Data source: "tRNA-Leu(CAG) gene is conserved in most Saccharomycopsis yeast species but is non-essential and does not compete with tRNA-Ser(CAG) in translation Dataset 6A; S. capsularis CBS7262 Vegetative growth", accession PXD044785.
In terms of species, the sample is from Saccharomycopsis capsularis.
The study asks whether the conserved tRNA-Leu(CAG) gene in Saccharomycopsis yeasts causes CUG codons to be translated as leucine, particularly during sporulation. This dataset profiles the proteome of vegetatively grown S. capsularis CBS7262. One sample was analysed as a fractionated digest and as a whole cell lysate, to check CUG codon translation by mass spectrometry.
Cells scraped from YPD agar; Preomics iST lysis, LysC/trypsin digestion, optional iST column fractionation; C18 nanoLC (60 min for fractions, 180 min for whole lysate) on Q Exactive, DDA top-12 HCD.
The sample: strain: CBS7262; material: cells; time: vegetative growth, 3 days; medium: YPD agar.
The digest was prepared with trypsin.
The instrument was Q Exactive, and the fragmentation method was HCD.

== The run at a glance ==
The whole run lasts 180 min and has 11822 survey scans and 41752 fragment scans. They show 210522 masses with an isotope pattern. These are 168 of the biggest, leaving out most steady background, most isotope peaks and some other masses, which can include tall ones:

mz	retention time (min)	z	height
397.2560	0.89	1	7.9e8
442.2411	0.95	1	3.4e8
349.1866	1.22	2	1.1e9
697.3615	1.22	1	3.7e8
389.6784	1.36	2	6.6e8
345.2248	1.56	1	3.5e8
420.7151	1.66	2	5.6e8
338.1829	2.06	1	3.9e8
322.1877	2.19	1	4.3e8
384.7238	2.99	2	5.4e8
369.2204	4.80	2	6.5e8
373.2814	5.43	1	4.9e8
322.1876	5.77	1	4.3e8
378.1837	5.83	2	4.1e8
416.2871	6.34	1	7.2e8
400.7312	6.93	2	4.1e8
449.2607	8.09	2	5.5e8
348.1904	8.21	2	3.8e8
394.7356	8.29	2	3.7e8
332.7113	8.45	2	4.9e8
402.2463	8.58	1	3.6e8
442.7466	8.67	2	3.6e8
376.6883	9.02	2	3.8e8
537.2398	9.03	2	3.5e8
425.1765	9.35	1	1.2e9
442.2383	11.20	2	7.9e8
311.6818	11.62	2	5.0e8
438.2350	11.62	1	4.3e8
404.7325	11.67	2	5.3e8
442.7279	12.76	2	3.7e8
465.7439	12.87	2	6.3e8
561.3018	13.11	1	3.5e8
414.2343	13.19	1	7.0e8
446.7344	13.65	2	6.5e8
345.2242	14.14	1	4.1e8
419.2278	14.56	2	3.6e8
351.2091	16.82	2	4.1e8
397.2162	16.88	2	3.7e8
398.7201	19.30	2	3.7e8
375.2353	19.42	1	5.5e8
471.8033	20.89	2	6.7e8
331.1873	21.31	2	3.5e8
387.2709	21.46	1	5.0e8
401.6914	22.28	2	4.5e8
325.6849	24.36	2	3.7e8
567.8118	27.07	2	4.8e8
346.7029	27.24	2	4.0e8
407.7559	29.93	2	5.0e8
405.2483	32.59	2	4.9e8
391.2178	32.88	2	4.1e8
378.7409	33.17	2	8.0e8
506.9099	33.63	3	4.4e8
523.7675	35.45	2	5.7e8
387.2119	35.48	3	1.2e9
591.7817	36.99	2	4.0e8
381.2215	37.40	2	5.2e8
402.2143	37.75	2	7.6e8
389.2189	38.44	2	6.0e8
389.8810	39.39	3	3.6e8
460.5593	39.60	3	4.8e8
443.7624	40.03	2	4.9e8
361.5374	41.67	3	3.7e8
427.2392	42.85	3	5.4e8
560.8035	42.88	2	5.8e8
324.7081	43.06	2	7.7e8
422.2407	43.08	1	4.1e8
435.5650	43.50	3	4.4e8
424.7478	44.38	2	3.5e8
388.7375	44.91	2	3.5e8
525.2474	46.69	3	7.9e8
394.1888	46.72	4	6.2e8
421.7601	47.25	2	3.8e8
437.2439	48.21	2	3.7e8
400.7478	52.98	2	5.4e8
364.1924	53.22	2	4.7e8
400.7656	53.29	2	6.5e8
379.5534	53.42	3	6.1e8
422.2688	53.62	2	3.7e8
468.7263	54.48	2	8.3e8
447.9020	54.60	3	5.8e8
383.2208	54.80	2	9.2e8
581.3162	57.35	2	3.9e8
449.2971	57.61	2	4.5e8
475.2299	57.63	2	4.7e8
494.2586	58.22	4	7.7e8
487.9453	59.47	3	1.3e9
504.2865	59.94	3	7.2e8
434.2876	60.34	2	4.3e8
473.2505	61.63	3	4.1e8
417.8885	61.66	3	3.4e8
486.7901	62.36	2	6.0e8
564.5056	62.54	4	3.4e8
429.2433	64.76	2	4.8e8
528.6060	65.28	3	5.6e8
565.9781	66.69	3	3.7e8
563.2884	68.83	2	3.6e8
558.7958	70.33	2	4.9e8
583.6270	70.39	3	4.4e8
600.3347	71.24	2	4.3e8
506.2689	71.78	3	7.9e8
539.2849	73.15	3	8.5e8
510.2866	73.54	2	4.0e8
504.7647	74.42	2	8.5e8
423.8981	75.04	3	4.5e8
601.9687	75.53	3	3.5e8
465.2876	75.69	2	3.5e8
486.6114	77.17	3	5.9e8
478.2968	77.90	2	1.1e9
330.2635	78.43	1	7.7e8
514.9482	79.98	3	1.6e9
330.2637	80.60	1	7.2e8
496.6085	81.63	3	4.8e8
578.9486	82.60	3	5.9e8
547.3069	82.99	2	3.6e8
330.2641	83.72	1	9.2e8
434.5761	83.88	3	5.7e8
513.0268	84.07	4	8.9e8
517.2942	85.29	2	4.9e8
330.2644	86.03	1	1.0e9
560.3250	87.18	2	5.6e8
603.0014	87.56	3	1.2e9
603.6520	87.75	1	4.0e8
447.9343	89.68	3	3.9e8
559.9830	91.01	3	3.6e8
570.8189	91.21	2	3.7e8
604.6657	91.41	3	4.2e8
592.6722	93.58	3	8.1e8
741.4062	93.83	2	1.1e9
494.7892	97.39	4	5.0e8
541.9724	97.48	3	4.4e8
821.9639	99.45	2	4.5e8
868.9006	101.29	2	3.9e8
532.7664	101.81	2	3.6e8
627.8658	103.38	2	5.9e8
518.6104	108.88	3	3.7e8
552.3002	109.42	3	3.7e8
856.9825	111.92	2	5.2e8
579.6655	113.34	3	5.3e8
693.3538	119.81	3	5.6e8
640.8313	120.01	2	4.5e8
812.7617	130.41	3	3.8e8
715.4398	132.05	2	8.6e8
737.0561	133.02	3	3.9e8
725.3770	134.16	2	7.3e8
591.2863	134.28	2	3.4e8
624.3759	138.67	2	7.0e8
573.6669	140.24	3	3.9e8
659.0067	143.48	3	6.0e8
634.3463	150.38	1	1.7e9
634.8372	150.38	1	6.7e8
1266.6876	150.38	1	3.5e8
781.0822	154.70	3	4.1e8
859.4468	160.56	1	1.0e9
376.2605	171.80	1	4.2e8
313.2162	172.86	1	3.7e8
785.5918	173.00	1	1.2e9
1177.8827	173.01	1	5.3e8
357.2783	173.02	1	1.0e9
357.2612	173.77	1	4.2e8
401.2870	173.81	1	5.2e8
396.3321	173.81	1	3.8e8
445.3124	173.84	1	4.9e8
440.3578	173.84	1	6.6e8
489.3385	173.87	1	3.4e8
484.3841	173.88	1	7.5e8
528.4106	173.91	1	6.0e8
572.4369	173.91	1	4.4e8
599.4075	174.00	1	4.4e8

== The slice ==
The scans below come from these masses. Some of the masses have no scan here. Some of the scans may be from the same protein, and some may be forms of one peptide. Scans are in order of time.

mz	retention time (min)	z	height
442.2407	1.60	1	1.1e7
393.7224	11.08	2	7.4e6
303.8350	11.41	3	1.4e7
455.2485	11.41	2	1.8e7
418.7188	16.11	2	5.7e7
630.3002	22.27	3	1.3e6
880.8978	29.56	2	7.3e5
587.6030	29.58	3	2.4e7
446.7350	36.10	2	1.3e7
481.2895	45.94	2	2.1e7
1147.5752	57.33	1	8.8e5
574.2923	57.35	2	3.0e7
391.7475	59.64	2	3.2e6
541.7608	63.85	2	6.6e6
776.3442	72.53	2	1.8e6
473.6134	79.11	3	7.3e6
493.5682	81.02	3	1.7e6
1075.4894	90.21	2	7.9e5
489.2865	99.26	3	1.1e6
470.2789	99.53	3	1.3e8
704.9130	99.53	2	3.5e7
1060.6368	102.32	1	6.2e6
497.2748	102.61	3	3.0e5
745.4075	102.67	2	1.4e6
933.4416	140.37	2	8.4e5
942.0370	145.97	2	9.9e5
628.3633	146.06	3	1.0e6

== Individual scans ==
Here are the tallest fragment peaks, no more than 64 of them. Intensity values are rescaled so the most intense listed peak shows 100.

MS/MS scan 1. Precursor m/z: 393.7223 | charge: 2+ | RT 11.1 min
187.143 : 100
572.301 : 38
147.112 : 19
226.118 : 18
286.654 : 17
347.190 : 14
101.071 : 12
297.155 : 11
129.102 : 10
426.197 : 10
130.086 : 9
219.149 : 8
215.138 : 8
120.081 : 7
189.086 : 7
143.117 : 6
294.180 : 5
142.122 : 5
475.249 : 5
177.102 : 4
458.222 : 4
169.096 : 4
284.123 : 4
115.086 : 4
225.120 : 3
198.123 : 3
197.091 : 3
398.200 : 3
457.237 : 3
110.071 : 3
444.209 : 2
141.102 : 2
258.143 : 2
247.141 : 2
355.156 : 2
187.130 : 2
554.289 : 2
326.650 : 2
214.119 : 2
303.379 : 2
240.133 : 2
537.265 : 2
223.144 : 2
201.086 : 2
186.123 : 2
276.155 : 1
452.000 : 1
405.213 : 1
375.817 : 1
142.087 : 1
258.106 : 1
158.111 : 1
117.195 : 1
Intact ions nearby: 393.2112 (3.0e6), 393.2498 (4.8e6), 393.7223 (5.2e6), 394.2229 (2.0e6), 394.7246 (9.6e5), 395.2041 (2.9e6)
Peak annotations:
y1 +K	147.112
y2 +E	276.155
y3 +A	347.190
y4 +Q	475.249
y5 +P	572.301
y5^2+	286.654
b2 +TI	215.138
y1-H2O	129.102
y1-NH3	130.086
y2-H2O	258.143
y4-H2O	457.237
y4-NH3	458.222
y5-H2O	554.289
b3-H2O	294.180
a2	187.143
int. PQ-CO	198.123
int. AE	201.086
int. PQ	226.118
int. PQA	297.155
int. PQAE	426.197
Imm-Q	101.071
Ranked matches:
  TIPQAEK: 90%
Source protein: Adenylate kinase (ADK1, A0AAV5QXF8, Saccharomycopsis crataegensis)

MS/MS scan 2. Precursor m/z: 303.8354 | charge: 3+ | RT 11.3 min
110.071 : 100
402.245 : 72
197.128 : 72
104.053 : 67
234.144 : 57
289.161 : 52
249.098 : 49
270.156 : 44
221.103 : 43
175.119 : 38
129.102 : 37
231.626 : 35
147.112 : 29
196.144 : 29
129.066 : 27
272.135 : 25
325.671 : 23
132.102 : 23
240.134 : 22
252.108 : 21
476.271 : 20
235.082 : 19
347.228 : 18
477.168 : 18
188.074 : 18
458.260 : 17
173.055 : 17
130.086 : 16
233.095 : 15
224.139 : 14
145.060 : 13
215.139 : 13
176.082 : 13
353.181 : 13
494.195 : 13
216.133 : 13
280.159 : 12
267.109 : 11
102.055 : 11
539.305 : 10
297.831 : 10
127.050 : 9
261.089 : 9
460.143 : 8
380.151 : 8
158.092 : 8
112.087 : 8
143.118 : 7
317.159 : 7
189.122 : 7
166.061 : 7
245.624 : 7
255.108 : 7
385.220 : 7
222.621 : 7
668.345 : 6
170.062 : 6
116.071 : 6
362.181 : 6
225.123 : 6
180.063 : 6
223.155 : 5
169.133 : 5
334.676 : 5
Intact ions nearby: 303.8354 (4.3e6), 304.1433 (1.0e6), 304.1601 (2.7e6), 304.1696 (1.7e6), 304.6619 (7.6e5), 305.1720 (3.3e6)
Peak annotations:
y1 +R	175.119
y2 +N	289.161
y3 +L	402.245
y4 +H	539.305
y4^2+	270.156
y5 +E	668.345
y5^2+	334.676
y1-NH3	158.092
y2-NH3	272.135
y3-NH3	385.220
y5-H2O^2+	325.671
b2-H2O	224.139
b2-NH3	225.123
b3-H2O	353.181
b4-H2O^2+	245.624
prec-H2O^3+	297.831
Imm-E	102.055
Imm-H	110.071
Imm-R-NH3	112.087
Ranked matches:
  QIEHLNR: 99%
Source protein: UTP--glucose-1-phosphate uridylyltransferase (DASC09_060970, A0AAV5QXC7, Saccharomycopsis crataegensis)

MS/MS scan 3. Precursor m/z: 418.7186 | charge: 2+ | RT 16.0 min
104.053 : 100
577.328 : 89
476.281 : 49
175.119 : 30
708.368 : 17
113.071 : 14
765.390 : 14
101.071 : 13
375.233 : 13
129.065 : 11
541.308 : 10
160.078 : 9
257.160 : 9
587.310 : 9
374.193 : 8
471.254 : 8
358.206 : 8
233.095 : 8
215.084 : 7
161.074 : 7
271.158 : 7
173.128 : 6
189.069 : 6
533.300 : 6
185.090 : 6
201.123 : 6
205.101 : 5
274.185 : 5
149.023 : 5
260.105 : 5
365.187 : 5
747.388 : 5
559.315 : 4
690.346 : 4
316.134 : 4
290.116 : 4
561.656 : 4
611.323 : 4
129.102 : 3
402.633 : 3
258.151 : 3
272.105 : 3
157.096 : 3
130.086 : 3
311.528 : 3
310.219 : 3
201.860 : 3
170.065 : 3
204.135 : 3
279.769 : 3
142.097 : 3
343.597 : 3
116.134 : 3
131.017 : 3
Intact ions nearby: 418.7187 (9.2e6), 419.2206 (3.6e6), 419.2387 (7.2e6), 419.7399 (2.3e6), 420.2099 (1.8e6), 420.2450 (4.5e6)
Peak annotations:
y1 +R	175.119
y2 +V	274.185
y3 +T	375.233
y4 +T	476.281
y5 +T	577.328
y6 +M	708.368
y7 +G	765.390
b2 +AG	129.065
b3 +M	260.105
y2-NH3	257.160
y3-NH3	358.206
y5-H2O	559.315
y7-H2O^2+	374.193
a2	101.071
int. GM-CO	161.074
int. TV-CO	173.128
int. GM	189.069
int. TV	201.123
int. MT-CO	205.101
int. MT-H2O	215.084
int. MT	233.095
int. GMT-H2O	272.105
int. GMT	290.116
Imm-M	104.053
Ranked matches:
  AGMTTTVR: 99%
Source protein: Large ribosomal subunit protein uL3 (DASC09_044400, A0AAV5QS49, Saccharomycopsis crataegensis)

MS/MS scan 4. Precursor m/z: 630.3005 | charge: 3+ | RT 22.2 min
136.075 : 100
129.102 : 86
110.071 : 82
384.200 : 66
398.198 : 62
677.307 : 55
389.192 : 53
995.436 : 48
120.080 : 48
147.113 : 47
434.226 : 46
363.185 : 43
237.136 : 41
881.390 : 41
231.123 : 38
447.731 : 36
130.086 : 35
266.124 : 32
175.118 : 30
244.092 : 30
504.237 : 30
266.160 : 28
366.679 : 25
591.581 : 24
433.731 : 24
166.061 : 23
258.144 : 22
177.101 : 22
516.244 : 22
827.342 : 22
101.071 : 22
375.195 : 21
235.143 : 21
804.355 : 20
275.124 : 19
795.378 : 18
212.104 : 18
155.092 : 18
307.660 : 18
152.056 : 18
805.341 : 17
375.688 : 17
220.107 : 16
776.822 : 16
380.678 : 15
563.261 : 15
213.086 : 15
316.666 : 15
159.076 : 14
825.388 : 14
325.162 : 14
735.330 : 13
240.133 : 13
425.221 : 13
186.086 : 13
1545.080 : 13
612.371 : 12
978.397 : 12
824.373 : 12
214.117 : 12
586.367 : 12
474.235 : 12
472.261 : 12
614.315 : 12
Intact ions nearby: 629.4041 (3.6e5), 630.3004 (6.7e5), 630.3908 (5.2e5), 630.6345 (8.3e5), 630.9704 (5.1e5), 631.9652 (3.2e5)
Peak annotations: none made
Ranked matches: none found

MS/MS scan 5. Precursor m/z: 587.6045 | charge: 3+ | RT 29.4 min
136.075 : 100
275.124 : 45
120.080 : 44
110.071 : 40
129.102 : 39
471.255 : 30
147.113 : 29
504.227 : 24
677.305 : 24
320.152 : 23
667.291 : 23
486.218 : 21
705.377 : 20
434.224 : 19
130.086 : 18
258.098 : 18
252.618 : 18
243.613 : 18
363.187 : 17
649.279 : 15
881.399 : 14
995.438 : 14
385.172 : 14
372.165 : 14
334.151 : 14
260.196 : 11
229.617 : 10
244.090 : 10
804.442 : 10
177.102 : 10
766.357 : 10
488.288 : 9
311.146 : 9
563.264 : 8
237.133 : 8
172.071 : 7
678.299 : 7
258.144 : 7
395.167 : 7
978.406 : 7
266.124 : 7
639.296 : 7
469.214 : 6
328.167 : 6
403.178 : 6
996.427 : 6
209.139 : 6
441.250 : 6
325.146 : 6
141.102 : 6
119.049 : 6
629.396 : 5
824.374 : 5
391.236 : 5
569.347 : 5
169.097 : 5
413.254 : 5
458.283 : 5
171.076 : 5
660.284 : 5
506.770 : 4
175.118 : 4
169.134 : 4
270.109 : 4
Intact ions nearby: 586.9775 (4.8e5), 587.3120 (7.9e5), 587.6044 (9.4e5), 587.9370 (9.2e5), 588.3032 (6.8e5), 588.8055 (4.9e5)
Peak annotations: none made
Ranked matches: not identified

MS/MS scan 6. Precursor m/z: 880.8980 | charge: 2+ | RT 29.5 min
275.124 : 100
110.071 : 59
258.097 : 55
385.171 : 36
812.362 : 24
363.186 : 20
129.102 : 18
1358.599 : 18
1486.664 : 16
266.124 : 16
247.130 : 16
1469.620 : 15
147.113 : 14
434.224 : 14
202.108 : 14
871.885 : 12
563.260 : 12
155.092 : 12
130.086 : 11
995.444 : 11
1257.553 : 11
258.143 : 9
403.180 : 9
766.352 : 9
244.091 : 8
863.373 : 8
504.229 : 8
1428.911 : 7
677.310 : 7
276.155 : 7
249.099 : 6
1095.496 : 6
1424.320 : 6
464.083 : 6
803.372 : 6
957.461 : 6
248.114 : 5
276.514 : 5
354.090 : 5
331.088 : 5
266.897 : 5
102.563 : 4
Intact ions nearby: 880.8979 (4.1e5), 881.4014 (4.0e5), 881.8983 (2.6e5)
Peak annotations: none made
Ranked matches: unknown

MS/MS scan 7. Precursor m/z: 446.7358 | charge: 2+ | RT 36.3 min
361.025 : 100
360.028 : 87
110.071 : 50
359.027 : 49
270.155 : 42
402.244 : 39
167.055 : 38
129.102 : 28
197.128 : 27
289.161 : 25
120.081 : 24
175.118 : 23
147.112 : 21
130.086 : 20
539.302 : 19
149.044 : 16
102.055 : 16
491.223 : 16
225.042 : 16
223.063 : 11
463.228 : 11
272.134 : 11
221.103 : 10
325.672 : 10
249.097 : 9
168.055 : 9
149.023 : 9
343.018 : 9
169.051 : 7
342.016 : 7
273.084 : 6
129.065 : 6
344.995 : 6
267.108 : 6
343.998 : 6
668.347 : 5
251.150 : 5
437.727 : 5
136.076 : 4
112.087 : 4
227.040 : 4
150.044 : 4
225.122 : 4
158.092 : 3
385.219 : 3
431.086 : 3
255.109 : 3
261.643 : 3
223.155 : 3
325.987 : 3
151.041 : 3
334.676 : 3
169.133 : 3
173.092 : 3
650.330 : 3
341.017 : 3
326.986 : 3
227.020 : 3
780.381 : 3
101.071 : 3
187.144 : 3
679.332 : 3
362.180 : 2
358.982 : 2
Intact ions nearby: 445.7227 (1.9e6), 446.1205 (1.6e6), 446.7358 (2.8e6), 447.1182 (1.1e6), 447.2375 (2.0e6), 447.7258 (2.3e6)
Compared with scan 2, this peptide measures about 17.03 Da lighter. The peaks in common include that scan's y1, y2, y3, y4, y4^2+, y5 and y5^2+.
Peak annotations:
y1 +R	175.118
y2 +N	289.161
y3 +L	402.244
y4 +H	539.302
y4^2+	270.155
y5 +E	668.347
y5^2+	334.676
b2 +[Gln->pyro-Glu]-QI	225.122
b4 +EH	491.223
y1-NH3	158.092
y2-NH3	272.134
y3-NH3	385.219
y4-NH3^2+	261.643
y5-H2O	650.330
y5-H2O^2+	325.672
a2	197.128
a4	463.228
prec-H2O^2+	437.727
Imm-Q	101.071
Imm-E	102.055
Imm-H	110.071
Imm-R-NH3	112.087
Ranked matches:
  [Gln->pyro-Glu]-QIEHLNR: 99%
Source protein: UTP--glucose-1-phosphate uridylyltransferase (DASC09_060970, A0AAV5QXC7, Saccharomycopsis crataegensis)

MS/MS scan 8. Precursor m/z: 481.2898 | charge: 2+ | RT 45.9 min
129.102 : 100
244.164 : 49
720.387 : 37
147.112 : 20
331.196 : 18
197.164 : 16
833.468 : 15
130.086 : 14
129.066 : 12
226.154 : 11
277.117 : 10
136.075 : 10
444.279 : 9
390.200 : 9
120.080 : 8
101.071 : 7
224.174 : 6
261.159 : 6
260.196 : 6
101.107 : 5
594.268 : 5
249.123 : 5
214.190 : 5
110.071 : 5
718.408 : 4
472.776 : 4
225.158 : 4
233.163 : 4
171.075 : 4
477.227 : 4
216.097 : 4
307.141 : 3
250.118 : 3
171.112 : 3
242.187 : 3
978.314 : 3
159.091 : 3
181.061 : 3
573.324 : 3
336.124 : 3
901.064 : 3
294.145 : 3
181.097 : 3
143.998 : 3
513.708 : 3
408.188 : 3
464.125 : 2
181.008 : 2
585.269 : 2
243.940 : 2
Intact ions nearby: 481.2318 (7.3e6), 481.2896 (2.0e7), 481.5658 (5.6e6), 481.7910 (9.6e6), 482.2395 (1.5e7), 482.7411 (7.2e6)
Peak annotations:
y1 +K	147.112
y2 +P	244.164
y3 +S	331.196
y4 +I	444.279
y5 +E	573.324
y6 +F	720.387
y7 +I	833.468
b2 +KI	242.187
b6	718.408
y1-H2O	129.102
y1-NH3	130.086
y2-H2O	226.154
b2-H2O	224.174
b2-NH3	225.158
a1	101.107
a2	214.190
prec-NH3^2+	472.776
int. IF-CO	233.163
int. FE-CO	249.123
int. IF	261.159
int. FE	277.117
int. IFE	390.200
Imm-F	120.080
Ranked matches:
  KIFEISPK: 99%
Source protein: Hsp90 family chaperone (DASC09_009120, A0AAV5QG49, Saccharomycopsis crataegensis)

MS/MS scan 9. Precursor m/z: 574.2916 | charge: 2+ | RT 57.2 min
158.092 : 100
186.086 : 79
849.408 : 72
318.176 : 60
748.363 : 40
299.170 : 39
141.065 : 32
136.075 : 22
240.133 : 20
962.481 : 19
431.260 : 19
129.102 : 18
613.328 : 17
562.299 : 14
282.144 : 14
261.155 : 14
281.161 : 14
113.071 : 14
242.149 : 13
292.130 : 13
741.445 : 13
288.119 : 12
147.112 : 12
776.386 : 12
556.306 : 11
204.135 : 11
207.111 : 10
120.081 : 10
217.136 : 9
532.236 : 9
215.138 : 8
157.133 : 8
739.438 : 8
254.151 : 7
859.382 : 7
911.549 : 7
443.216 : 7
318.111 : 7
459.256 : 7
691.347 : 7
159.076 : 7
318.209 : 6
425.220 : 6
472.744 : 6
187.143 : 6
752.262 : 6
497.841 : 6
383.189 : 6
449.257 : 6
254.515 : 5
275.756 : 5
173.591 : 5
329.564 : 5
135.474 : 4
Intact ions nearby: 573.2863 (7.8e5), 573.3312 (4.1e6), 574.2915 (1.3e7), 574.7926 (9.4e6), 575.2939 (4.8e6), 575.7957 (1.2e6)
Peak annotations:
y1 +K	147.112
y2 +G	204.135
y3 +G	261.155
y4 +G	318.176
y5 +I	431.260
y6 +M	562.299
y7 +E	691.347
y8 +G	748.363
y9 +T	849.408
b2 +NA	186.086
b3 +L	299.170
y1-H2O	129.102
y10-H2O^2+	472.744
b3-H2O	281.161
b3-NH3	282.144
b4-NH3	383.189
a2	158.092
int. TG-H2O	141.065
int. TG	159.076
int. LT-CO	187.143
int. LT	215.138
int. TGE	288.119
int. GEM	318.111
Ranked matches:
  NALTGEMIGGGK: 99%
Source protein: Glutamate dehydrogenase (DASC09_032740, A0AAV5QMI4, Saccharomycopsis crataegensis)

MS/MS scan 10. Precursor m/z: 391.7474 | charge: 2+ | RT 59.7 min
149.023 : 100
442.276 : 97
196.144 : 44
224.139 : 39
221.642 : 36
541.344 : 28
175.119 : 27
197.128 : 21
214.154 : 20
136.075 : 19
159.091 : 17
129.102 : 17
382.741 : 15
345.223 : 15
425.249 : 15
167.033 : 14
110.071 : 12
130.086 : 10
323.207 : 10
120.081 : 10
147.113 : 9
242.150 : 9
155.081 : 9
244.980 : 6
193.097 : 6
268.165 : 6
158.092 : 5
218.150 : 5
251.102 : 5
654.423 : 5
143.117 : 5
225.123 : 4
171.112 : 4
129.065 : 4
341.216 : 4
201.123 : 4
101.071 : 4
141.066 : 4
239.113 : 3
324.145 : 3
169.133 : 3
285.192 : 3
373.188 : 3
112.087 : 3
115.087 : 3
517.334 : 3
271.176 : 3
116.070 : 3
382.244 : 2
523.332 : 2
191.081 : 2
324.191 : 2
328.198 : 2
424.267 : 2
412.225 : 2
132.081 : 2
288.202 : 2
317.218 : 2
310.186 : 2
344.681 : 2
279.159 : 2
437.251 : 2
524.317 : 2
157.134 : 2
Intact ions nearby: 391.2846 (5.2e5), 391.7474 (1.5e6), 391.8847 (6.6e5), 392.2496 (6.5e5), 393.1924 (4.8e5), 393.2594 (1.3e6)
Peak annotations:
y1 +R	175.119
y2 +L	288.202
y3 +G	345.223
y4 +P	442.276
y4^2+	221.642
y5 +V	541.344
y5^2+	271.176
y6 +L	654.423
b2 +QL	242.150
b3 +V	341.216
y1-NH3	158.092
y3-NH3	328.198
y4-H2O	424.267
y4-NH3	425.249
y5-NH3	524.317
b2-H2O	224.139
b2-NH3	225.123
b3-H2O	323.207
b3-NH3	324.191
a1	101.071
a2	214.154
prec-H2O^2+	382.741
int. GL-CO	143.117
int. PG	155.081
int. VP-CO	169.133
int. GL	171.112
int. VP	197.128
int. PGL	268.165
Imm-R-NH3	112.087
Ranked matches:
  QLVPGLR: 99%
Source protein: Sterol-4-alpha-carboxylate 3-dehydrogenase ERG26, decarboxylating (DASC09_048010, A0AAV5QSH2, Saccharomycopsis crataegensis)

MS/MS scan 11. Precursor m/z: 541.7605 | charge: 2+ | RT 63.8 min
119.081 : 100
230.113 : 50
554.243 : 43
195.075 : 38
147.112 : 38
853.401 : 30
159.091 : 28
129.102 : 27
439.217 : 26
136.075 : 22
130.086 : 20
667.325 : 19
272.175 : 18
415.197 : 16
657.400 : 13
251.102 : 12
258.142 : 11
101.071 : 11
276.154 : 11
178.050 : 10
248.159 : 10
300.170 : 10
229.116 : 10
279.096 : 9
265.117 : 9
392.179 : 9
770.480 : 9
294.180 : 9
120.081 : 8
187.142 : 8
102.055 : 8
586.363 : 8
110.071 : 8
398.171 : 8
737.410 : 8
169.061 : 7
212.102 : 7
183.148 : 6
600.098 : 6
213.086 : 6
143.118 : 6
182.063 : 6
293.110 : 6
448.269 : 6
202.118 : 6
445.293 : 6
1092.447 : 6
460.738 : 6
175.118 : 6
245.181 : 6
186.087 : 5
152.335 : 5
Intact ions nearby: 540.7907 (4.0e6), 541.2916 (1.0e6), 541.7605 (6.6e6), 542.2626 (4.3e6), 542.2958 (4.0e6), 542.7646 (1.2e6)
Peak annotations:
y1 +K	147.112
y2 +E	276.154
y3 +Y	439.217
y4 +D	554.243
y5 +I	667.325
y6 +W	853.401
b2 +TQ	230.113
y1-H2O	129.102
y1-NH3	130.086
y2-H2O	258.142
b2-H2O	212.102
b2-NH3	213.086
a2	202.118
int. ID	229.116
int. DY-CO	251.102
int. YE-CO	265.117
int. WI-CO	272.175
int. DY	279.096
int. YE	293.110
int. WI	300.170
int. IDY	392.179
int. WID	415.197
Imm-Q	101.071
Imm-E	102.055
Imm-Y	136.075
Imm-W	159.091
Ranked matches:
  TQWIDYEK: 99%
Source protein: Hypoxanthine phosphoribosyltransferase (DASC09_038970, A0AAV5QPN9, Saccharomycopsis crataegensis)

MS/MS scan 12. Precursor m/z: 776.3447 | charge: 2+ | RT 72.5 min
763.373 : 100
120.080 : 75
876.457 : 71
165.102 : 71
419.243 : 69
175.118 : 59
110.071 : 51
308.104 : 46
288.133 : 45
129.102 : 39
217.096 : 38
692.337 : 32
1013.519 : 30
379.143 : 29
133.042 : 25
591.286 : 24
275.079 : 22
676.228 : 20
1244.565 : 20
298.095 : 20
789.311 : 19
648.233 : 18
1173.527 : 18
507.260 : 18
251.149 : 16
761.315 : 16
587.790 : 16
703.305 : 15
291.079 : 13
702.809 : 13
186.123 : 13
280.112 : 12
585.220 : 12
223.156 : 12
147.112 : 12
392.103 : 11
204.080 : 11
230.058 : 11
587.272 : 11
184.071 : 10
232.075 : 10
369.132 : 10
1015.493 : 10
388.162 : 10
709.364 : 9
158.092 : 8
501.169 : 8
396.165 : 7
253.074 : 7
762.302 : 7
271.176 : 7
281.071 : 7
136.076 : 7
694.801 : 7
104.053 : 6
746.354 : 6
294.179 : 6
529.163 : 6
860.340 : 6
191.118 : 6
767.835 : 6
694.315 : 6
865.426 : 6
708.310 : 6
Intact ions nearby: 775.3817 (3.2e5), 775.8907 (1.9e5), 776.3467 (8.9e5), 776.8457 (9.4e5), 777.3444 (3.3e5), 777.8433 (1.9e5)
Peak annotations:
y1 +R	175.118
y3 +ML	419.243
y5 +GD	591.286
y6 +T	692.337
y7 +A	763.373
y8 +L	876.457
y9 +H	1013.519
y9^2+	507.260
y10 +C[Carbamidomethyl]	1173.527
y10^2+	587.272
y11 +A	1244.565
y12^2+ +C[Carbamidomethyl]	702.809
b2 +FC[Carbamidomethyl]	308.104
b3 +A	379.143
b5 +C[Carbamidomethyl]H	676.228
b6 +L	789.311
b7 +A	860.340
y1-NH3	158.092
y2-NH3	271.176
y7-NH3	746.354
a2	280.112
a5	648.233
a6	761.315
prec-NH3^2+	767.835
int. C[Carbamidomethyl]A-CO	204.080
int. HL-CO	223.156
int. C[Carbamidomethyl]A	232.075
int. HL	251.149
int. C[Carbamidomethyl]H	298.095
int. AC[Carbamidomethyl]H	369.132
int. C[Carbamidomethyl]AC[Carbamidomethyl]	392.103
int. C[Carbamidomethyl]AC[Carbamidomethyl]H	529.163
Imm-M	104.053
Imm-H	110.071
Imm-F	120.080
Imm-C(cam)	133.042
y12^2+ isotope	703.305
Ranked matches:
  FC[Carbamidomethyl]AC[Carbamidomethyl]HLATGDMLR: 99%
Source protein: Adenylate kinase (ADK1, A0AAV5QXF8, Saccharomycopsis crataegensis)

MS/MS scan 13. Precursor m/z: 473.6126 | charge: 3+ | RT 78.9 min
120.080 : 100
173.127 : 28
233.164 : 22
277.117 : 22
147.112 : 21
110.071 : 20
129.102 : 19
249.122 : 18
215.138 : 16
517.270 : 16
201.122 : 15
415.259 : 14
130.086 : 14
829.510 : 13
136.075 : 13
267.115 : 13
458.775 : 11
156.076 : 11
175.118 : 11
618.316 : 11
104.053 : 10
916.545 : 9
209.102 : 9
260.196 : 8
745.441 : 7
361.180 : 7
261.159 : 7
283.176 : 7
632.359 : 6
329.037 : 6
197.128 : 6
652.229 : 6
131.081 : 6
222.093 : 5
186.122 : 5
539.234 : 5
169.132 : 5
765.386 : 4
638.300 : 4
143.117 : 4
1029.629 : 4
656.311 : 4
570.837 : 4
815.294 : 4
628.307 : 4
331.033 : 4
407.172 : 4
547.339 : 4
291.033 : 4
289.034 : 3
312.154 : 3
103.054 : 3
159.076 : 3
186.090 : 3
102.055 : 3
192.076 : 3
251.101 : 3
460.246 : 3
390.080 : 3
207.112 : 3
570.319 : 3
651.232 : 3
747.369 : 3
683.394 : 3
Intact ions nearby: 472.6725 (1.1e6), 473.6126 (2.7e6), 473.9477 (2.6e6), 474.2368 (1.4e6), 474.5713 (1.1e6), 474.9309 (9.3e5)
Peak annotations:
y1 +K	147.112
y2 +I	260.196
y5 +SSI	547.339
y7 +PK[Carbamidomethyl]	829.510
y7^2+	415.259
y8 +S	916.545
y8^2+	458.775
y9 +I	1029.629
b2 +IF	261.159
y1-H2O	129.102
y1-NH3	130.086
y10-H2O^2+	570.837
a2	233.164
int. PK[Carbamidomethyl]SSI	570.319
Imm-E	102.055
Imm-F	120.080
Ranked matches:
  IFEISPK[Carbamidomethyl]SSIIK: 75%
Source protein: Hsp90 family chaperone (DASC09_009120, A0AAV5QG49, Saccharomycopsis crataegensis), if the peptide is right

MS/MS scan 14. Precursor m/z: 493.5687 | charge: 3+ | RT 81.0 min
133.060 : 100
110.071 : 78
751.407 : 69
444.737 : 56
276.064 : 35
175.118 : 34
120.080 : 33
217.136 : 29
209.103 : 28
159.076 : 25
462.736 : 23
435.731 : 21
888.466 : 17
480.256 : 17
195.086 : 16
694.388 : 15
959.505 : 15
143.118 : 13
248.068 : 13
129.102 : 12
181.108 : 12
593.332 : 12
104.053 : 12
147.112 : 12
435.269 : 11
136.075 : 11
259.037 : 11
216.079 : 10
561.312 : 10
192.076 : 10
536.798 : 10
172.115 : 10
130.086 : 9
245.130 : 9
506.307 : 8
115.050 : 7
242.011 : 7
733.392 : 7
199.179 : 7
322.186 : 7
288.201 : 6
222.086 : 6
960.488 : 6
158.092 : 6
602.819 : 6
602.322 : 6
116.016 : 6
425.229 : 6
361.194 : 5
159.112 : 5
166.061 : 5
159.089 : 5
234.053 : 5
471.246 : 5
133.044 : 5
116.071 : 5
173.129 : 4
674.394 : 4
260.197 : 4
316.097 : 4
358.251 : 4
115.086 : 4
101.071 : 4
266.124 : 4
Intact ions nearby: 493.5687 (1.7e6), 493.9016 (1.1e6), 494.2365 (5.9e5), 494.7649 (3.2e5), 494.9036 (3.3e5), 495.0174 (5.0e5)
Peak annotations:
y1 +R	175.118
y2 +L	288.201
y3 +F	435.269
y4 +A	506.307
y5 +S	593.332
y6 +T	694.388
y7 +G	751.407
y8 +H	888.466
y8^2+	444.737
y9 +A	959.505
y9^2+	480.256
y10^2+ +I	536.798
y11^2+ +M	602.322
b2 +DC[Carbamidomethyl]	276.064
y1-NH3	158.092
y7-H2O	733.392
y8-H2O^2+	435.731
y9-H2O^2+	471.246
a2	248.068
int. GT	159.076
int. AH-CO	181.108
int. HG	195.086
int. AH	209.103
int. MI-CO	217.136
int. MI	245.130
int. AHG	266.124
int. IAH	322.186
Imm-M	104.053
Imm-H	110.071
Imm-F	120.080
Imm-C(cam)	133.044
y11^2+ isotope	602.819
Ranked matches:
  DC[Carbamidomethyl]MIAHGTSAFLR: 99%
Source protein: DNA-directed RNA polymerase subunit beta (DASC09_021200, A0AAV5QIN3, Saccharomycopsis crataegensis)

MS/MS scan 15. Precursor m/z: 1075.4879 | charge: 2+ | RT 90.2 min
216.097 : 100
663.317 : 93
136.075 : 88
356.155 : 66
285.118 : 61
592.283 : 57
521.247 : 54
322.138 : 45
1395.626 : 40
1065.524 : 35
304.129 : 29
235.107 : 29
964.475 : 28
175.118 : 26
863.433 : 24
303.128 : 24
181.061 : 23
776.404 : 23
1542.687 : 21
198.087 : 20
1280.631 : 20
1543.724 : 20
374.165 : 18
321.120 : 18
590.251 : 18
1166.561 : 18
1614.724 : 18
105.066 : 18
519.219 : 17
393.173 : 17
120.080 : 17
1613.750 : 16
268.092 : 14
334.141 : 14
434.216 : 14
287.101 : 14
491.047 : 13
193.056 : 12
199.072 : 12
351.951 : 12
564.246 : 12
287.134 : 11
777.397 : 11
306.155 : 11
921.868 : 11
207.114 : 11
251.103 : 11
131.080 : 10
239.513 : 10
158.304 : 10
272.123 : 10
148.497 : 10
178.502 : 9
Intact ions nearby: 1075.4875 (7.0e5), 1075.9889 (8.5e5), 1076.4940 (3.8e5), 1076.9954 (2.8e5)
Peak annotations:
y1 +R	175.118
y2 +M	306.155
y3 +Q	434.216
y4 +S	521.247
y5 +A	592.283
y6 +A	663.317
y7 +I	776.404
y8 +S	863.433
y9 +T	964.475
y10 +T	1065.524
y11 +T	1166.561
y12 +N	1280.631
y13 +D	1395.626
y15 +AF	1613.750
b2 +SQ	216.097
b3 +S	303.128
b4 +A	374.165
b2-H2O	198.087
b2-NH3	199.072
b3-H2O	285.118
b4-H2O	356.155
b5-H2O	519.219
b6-H2O	590.251
int. AY	235.107
int. QSA	287.134
int. SAY-H2O	304.129
int. SAY	322.138
int. SAYA	393.173
Imm-F	120.080
Imm-Y	136.075
Ranked matches:
  SQSAYAFDNTTTSIAASQMR: 99%
Source protein: UTP--glucose-1-phosphate uridylyltransferase (DASC09_060970, A0AAV5QXC7, Saccharomycopsis crataegensis)

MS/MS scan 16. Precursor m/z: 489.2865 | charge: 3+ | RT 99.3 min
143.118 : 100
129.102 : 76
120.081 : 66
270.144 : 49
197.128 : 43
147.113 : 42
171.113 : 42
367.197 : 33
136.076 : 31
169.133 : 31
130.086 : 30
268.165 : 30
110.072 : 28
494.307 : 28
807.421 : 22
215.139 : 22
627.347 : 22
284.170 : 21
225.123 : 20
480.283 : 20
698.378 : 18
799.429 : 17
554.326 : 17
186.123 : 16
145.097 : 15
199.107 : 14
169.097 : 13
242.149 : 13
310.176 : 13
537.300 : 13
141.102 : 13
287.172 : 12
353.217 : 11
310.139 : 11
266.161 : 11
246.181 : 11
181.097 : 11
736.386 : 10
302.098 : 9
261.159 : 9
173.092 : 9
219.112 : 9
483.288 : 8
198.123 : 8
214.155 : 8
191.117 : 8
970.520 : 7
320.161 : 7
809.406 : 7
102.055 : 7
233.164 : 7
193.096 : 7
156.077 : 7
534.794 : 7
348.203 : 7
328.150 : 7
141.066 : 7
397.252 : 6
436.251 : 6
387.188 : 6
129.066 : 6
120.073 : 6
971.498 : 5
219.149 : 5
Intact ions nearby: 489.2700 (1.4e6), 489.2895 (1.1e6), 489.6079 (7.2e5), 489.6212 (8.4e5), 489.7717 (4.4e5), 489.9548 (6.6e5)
Peak annotations:
y1 +K	147.113
y2 +Y	310.176
y3 +G	367.197
y4 +L	480.283
y5 +F	627.347
y6 +A	698.378
y7 +T	799.429
b2 +TK[Carbamidomethyl]	287.172
b4 +PV	483.288
b4^2+	242.149
b5 +A	554.326
y1-H2O	129.102
y1-NH3	130.086
b2-NH3	270.144
b5-NH3	537.300
int. PVA	268.165
int. TAF	320.161
Imm-F	120.081
Imm-Y	136.076
Ranked matches:
  TK[Carbamidomethyl]PVALTAFLGYK: 70%
Source protein: Large ribosomal subunit protein uL3 (DASC09_044400, A0AAV5QS49, Saccharomycopsis crataegensis), if the peptide is right

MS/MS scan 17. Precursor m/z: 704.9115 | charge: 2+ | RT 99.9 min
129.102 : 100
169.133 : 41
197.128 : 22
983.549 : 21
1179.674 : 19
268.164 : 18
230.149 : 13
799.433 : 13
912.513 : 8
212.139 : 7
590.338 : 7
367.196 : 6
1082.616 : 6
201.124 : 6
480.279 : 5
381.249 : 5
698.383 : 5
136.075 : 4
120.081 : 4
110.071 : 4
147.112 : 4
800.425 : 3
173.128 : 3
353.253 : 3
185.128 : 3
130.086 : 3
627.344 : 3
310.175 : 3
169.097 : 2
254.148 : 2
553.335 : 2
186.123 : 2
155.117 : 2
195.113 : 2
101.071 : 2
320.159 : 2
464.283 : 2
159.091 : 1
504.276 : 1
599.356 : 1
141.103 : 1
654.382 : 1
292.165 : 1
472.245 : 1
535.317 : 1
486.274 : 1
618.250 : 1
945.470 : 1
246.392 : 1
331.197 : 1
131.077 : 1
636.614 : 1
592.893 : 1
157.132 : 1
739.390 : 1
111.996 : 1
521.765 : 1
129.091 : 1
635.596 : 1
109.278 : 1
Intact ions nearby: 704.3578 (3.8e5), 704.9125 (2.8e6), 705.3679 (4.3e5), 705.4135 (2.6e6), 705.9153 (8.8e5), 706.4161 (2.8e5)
Peak annotations:
y1 +K	147.112
y2 +Y	310.175
y3 +G	367.196
y4 +L	480.279
y5 +F	627.344
y6 +A	698.383
y7 +T	799.433
y8 +L	912.513
y9 +A	983.549
y10 +V	1082.616
y11 +P	1179.674
y11^2+	590.338
y12^2+ +K	654.382
b2 +TK	230.149
y1-H2O	129.102
y1-NH3	130.086
y2-H2O	292.165
b2-H2O	212.139
int. PVA	268.164
int. TAF	320.159
int. PVAL	381.249
int. PVALTA	553.335
Imm-F	120.081
Imm-Y	136.075
Ranked matches:
  TKPVALTAFLGYK: 99%
Source protein: Large ribosomal subunit protein uL3 (DASC09_044400, A0AAV5QS49, Saccharomycopsis crataegensis)

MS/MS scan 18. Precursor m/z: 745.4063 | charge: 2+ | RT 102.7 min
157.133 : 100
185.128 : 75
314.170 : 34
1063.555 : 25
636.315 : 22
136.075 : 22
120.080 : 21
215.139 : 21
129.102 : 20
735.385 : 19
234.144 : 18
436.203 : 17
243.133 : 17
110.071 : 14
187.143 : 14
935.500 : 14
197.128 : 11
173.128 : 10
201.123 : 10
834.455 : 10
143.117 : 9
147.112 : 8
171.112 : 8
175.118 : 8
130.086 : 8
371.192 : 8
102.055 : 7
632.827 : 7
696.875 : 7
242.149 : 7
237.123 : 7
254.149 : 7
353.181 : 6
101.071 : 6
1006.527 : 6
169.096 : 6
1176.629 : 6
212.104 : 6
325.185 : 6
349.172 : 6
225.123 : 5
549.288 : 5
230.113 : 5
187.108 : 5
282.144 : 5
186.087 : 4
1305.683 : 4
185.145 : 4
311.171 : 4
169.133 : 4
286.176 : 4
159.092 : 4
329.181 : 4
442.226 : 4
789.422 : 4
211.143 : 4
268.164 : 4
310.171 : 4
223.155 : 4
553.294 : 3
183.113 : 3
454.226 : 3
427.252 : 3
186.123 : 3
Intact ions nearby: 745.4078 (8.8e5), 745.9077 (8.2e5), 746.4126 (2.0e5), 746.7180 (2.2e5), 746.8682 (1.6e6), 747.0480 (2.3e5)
Peak annotations:
y1 +K	147.112
y2 +S	234.144
y3 +D	349.172
y4 +S	436.203
y5 +L	549.288
y6 +S	636.315
y7 +V	735.385
y8 +V	834.455
y9 +T	935.500
y10 +A	1006.527
y11 +G	1063.555
y12 +L	1176.629
y13 +Q[Deamidated]	1305.683
b2 +AI	185.128
b3 +Q[Deamidated]	314.170
b4 +L	427.252
y1-H2O	129.102
y1-NH3	130.086
a2	157.133
a3	286.176
int. LG-CO	143.117
int. VS-H2O	169.096
int. LG	171.112
int. TV-CO	173.128
int. TV-H2O	183.113
int. VS	187.108
int. TV	201.123
int. GAT-H2O	212.104
int. IQ[Deamidated]-CO	215.139
int. GAT	230.113
int. LGA	242.149
int. IQ[Deamidated]	243.133
int. GATV	329.181
int. Q[Deamidated]LGA	371.192
Ranked matches:
  AIQ[Deamidated]LGATVVSLSDSK: 99%
Source protein: Glutamate dehydrogenase (DASC09_032740, A0AAV5QMI4, Saccharomycopsis crataegensis)

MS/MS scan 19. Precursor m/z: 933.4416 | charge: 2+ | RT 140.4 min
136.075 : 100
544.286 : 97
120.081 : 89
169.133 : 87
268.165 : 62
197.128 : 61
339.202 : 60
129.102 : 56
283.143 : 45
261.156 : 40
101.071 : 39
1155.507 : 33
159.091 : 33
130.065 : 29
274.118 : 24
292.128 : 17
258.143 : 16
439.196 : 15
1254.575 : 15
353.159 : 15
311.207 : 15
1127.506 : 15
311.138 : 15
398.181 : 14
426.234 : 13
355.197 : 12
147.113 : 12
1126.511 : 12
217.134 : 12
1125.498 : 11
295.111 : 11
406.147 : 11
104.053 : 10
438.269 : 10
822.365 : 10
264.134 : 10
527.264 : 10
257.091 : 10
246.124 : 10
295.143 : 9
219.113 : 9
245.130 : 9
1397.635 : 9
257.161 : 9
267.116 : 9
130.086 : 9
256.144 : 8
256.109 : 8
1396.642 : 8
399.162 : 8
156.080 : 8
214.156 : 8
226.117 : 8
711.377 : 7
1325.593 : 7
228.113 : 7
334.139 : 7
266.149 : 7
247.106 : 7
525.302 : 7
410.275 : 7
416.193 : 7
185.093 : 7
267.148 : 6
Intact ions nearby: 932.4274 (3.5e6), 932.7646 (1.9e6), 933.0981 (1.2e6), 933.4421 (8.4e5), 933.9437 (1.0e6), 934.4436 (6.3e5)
Peak annotations:
y1 +K	147.113
y2 +N	261.156
y4 +PW	544.286
y6 +YD	822.365
y9 +GFE	1155.507
y10 +V	1254.575
y11 +A	1325.593
y12 +A	1396.642
b2 +WS	274.118
b7	711.377
y1-H2O	129.102
y1-NH3	130.086
y4-NH3	527.264
b2-H2O	256.109
b3-H2O	353.159
a2	246.124
int. PVA	268.165
int. GFE	334.139
int. PVAA	339.202
int. SPVA	355.197
int. PWN	398.181
int. DPW	399.162
int. PVAAV	438.269
Imm-F	120.081
Imm-Y	136.075
Imm-W	159.091
y12 isotope	1397.635
Ranked matches:
  WSPVAAVGFEYDPWNK: 99%
Source protein: DNA-directed RNA polymerase II subunit RPB3 (DASC09_023350, A0AAV5QKH3, Saccharomycopsis crataegensis)

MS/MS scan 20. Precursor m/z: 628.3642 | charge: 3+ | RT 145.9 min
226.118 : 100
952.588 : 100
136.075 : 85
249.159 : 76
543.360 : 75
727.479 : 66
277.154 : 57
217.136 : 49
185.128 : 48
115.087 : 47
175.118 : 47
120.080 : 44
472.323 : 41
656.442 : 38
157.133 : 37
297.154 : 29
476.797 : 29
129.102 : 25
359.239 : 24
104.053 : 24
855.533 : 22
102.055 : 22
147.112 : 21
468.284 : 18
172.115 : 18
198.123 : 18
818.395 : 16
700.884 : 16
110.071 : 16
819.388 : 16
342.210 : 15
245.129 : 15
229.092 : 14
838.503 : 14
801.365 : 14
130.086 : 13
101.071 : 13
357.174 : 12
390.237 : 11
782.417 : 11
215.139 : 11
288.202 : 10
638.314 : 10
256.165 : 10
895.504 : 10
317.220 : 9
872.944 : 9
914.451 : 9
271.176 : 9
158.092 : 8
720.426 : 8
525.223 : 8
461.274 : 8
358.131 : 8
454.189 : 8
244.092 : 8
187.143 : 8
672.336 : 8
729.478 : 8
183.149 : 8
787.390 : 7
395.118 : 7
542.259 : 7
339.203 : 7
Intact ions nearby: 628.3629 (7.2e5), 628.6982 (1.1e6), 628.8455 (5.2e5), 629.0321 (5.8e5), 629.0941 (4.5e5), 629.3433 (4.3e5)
Peak annotations:
y1 +R	175.118
y2 +I	288.202
y3 +A	359.239
y4 +L	472.323
y5 +A	543.360
y6 +L	656.442
y7 +A	727.479
y8 +Q	855.533
y9 +P	952.588
y9^2+	476.797
b2 +IY	277.154
b3 +L	390.237
b4 +A	461.274
b7 +NNE	818.395
y1-NH3	158.092
y2-NH3	271.176
y3-NH3	342.210
y8-NH3	838.503
y9-NH3^2+	468.284
b6-NH3	672.336
b8-NH3	914.451
a2	249.159
int. LA-CO	157.133
int. LA	185.128
int. PQ-CO	198.123
int. PQ	226.118
int. NN	229.092
int. NE	244.092
int. ALA	256.165
int. PQA	297.154
int. LPQ	339.203
int. NEL	357.174
Imm-Q	101.071
Imm-E	102.055
Imm-Y	136.075
Ranked matches:
  IYLANNELPQALALAIR: 99%
Source protein: 26S proteasome regulatory subunit RPN1 (DASC09_015400, A0AAV5QI99, Saccharomycopsis crataegensis)

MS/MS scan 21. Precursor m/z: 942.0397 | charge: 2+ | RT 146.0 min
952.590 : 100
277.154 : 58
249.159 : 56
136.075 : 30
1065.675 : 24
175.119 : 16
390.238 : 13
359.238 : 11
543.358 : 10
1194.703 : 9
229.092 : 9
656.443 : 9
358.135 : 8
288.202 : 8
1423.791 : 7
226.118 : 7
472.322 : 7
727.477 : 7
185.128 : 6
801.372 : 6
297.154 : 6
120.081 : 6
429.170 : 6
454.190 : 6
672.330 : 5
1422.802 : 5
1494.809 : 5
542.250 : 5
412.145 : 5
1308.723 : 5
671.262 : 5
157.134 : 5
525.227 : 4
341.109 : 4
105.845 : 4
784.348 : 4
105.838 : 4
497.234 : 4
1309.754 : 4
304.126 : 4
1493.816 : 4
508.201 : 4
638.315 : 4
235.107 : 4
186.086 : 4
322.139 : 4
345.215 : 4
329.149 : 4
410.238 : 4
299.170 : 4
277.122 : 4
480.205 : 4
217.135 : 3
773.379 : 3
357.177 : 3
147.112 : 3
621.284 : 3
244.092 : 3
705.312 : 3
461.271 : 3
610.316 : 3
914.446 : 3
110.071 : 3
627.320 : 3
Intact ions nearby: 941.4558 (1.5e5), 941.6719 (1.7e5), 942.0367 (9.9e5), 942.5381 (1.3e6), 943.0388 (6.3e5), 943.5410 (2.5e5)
The same neutral mass as scan 20, at another charge and at about the same time. Recurring here: that scan's y1, y2, y3, y4, y5, y6, y7 and y9.
Peak annotations:
y1 +R	175.119
y2 +I	288.202
y3 +A	359.238
y4 +L	472.322
y5 +A	543.358
y6 +L	656.443
y7 +A	727.477
y9 +PQ	952.590
y10 +L	1065.675
y11 +E	1194.703
y13 +NN	1422.802
b2 +IY	277.154
b3 +L	390.238
b4 +A	461.271
b6-NH3	672.330
b7-NH3	801.372
b8-NH3	914.446
a2	249.159
int. LA-CO	157.134
int. LA	185.128
int. AN	186.086
int. PQ	226.118
int. NN	229.092
int. NE	244.092
int. PQA	297.154
int. LAN	299.170
int. NEL	357.177
int. NNE	358.135
int. LPQA	410.238
int. ANNE	429.170
Imm-Y	136.075
Ranked matches:
  IYLANNELPQALALAIR: 99%
Source protein: 26S proteasome regulatory subunit RPN1 (DASC09_015400, A0AAV5QI99, Saccharomycopsis crataegensis)

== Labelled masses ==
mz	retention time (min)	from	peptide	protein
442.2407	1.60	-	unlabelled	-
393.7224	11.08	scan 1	TIPQAEK	ADK1
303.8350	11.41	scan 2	QIEHLNR	UTP--glucose-1-phosphate uridylyltransferase (A0AAV5QXC7)
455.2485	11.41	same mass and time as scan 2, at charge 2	QIEHLNR	UTP--glucose-1-phosphate uridylyltransferase (A0AAV5QXC7)
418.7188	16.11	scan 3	AGMTTTVR	Large ribosomal subunit protein uL3 (A0AAV5QS49)
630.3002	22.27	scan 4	unlabelled	-
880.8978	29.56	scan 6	unlabelled	-
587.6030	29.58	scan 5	unlabelled	-
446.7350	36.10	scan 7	[Gln->pyro-Glu]-QIEHLNR	UTP--glucose-1-phosphate uridylyltransferase (A0AAV5QXC7)
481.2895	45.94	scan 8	KIFEISPK	Hsp90 family chaperone (A0AAV5QG49)
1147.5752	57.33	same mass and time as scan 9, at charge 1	NALTGEMIGGGK	Glutamate dehydrogenase (A0AAV5QMI4)
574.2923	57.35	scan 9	NALTGEMIGGGK	Glutamate dehydrogenase (A0AAV5QMI4)
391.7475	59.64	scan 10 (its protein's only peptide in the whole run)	QLVPGLR	Sterol-4-alpha-carboxylate 3-dehydrogenase ERG26, decarboxylating (A0AAV5QSH2) (rests on one peptide)
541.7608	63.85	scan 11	TQWIDYEK	Hypoxanthine phosphoribosyltransferase (A0AAV5QPN9)
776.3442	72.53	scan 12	FC[Carbamidomethyl]AC[Carbamidomethyl]HLATGDMLR	ADK1
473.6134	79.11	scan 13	IFEISPK[Carbamidomethyl]SSIIK (uncertain)	Hsp90 family chaperone (A0AAV5QG49), if the peptide is right
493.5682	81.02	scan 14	DC[Carbamidomethyl]MIAHGTSAFLR	DNA-directed RNA polymerase subunit beta (A0AAV5QIN3)
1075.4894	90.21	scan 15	SQSAYAFDNTTTSIAASQMR	UTP--glucose-1-phosphate uridylyltransferase (A0AAV5QXC7)
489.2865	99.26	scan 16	TK[Carbamidomethyl]PVALTAFLGYK (uncertain)	Large ribosomal subunit protein uL3 (A0AAV5QS49), if the peptide is right
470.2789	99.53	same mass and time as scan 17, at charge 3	TKPVALTAFLGYK	Large ribosomal subunit protein uL3 (A0AAV5QS49)
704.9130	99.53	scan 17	TKPVALTAFLGYK	Large ribosomal subunit protein uL3 (A0AAV5QS49)
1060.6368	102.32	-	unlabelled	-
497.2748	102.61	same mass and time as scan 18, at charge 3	AIQ[Deamidated]LGATVVSLSDSK	Glutamate dehydrogenase (A0AAV5QMI4)
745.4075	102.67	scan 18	AIQ[Deamidated]LGATVVSLSDSK	Glutamate dehydrogenase (A0AAV5QMI4)
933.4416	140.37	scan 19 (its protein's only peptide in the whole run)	WSPVAAVGFEYDPWNK	DNA-directed RNA polymerase II subunit RPB3 (A0AAV5QKH3) (rests on one peptide)
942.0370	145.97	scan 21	IYLANNELPQALALAIR	26S proteasome regulatory subunit RPN1 (A0AAV5QI99)
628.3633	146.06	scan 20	IYLANNELPQALALAIR	26S proteasome regulatory subunit RPN1 (A0AAV5QI99)

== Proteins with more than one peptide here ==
- Scans 1 and 12: 2 peptides of Adenylate kinase (ADK1, A0AAV5QXF8, Saccharomycopsis crataegensis). These scans cover residues 58-70 and 124-130 of its 249 residues.
- Scans 2, 7 and 15: 2 peptides of UTP--glucose-1-phosphate uridylyltransferase (DASC09_060970, A0AAV5QXC7, Saccharomycopsis crataegensis). These scans cover residues 12-31 and 145-151 of its 504 residues.
- Scans 3 and 17: 2 peptides of Large ribosomal subunit protein uL3 (DASC09_044400, A0AAV5QS49, Saccharomycopsis crataegensis). These scans cover residues 38-58 of its 386 residues. Scan 16 may belong here too.
- Scans 9 and 18: 2 peptides of Glutamate dehydrogenase (DASC09_032740, A0AAV5QMI4, Saccharomycopsis crataegensis). These scans cover residues 102-113 and 238-252 of its 455 residues.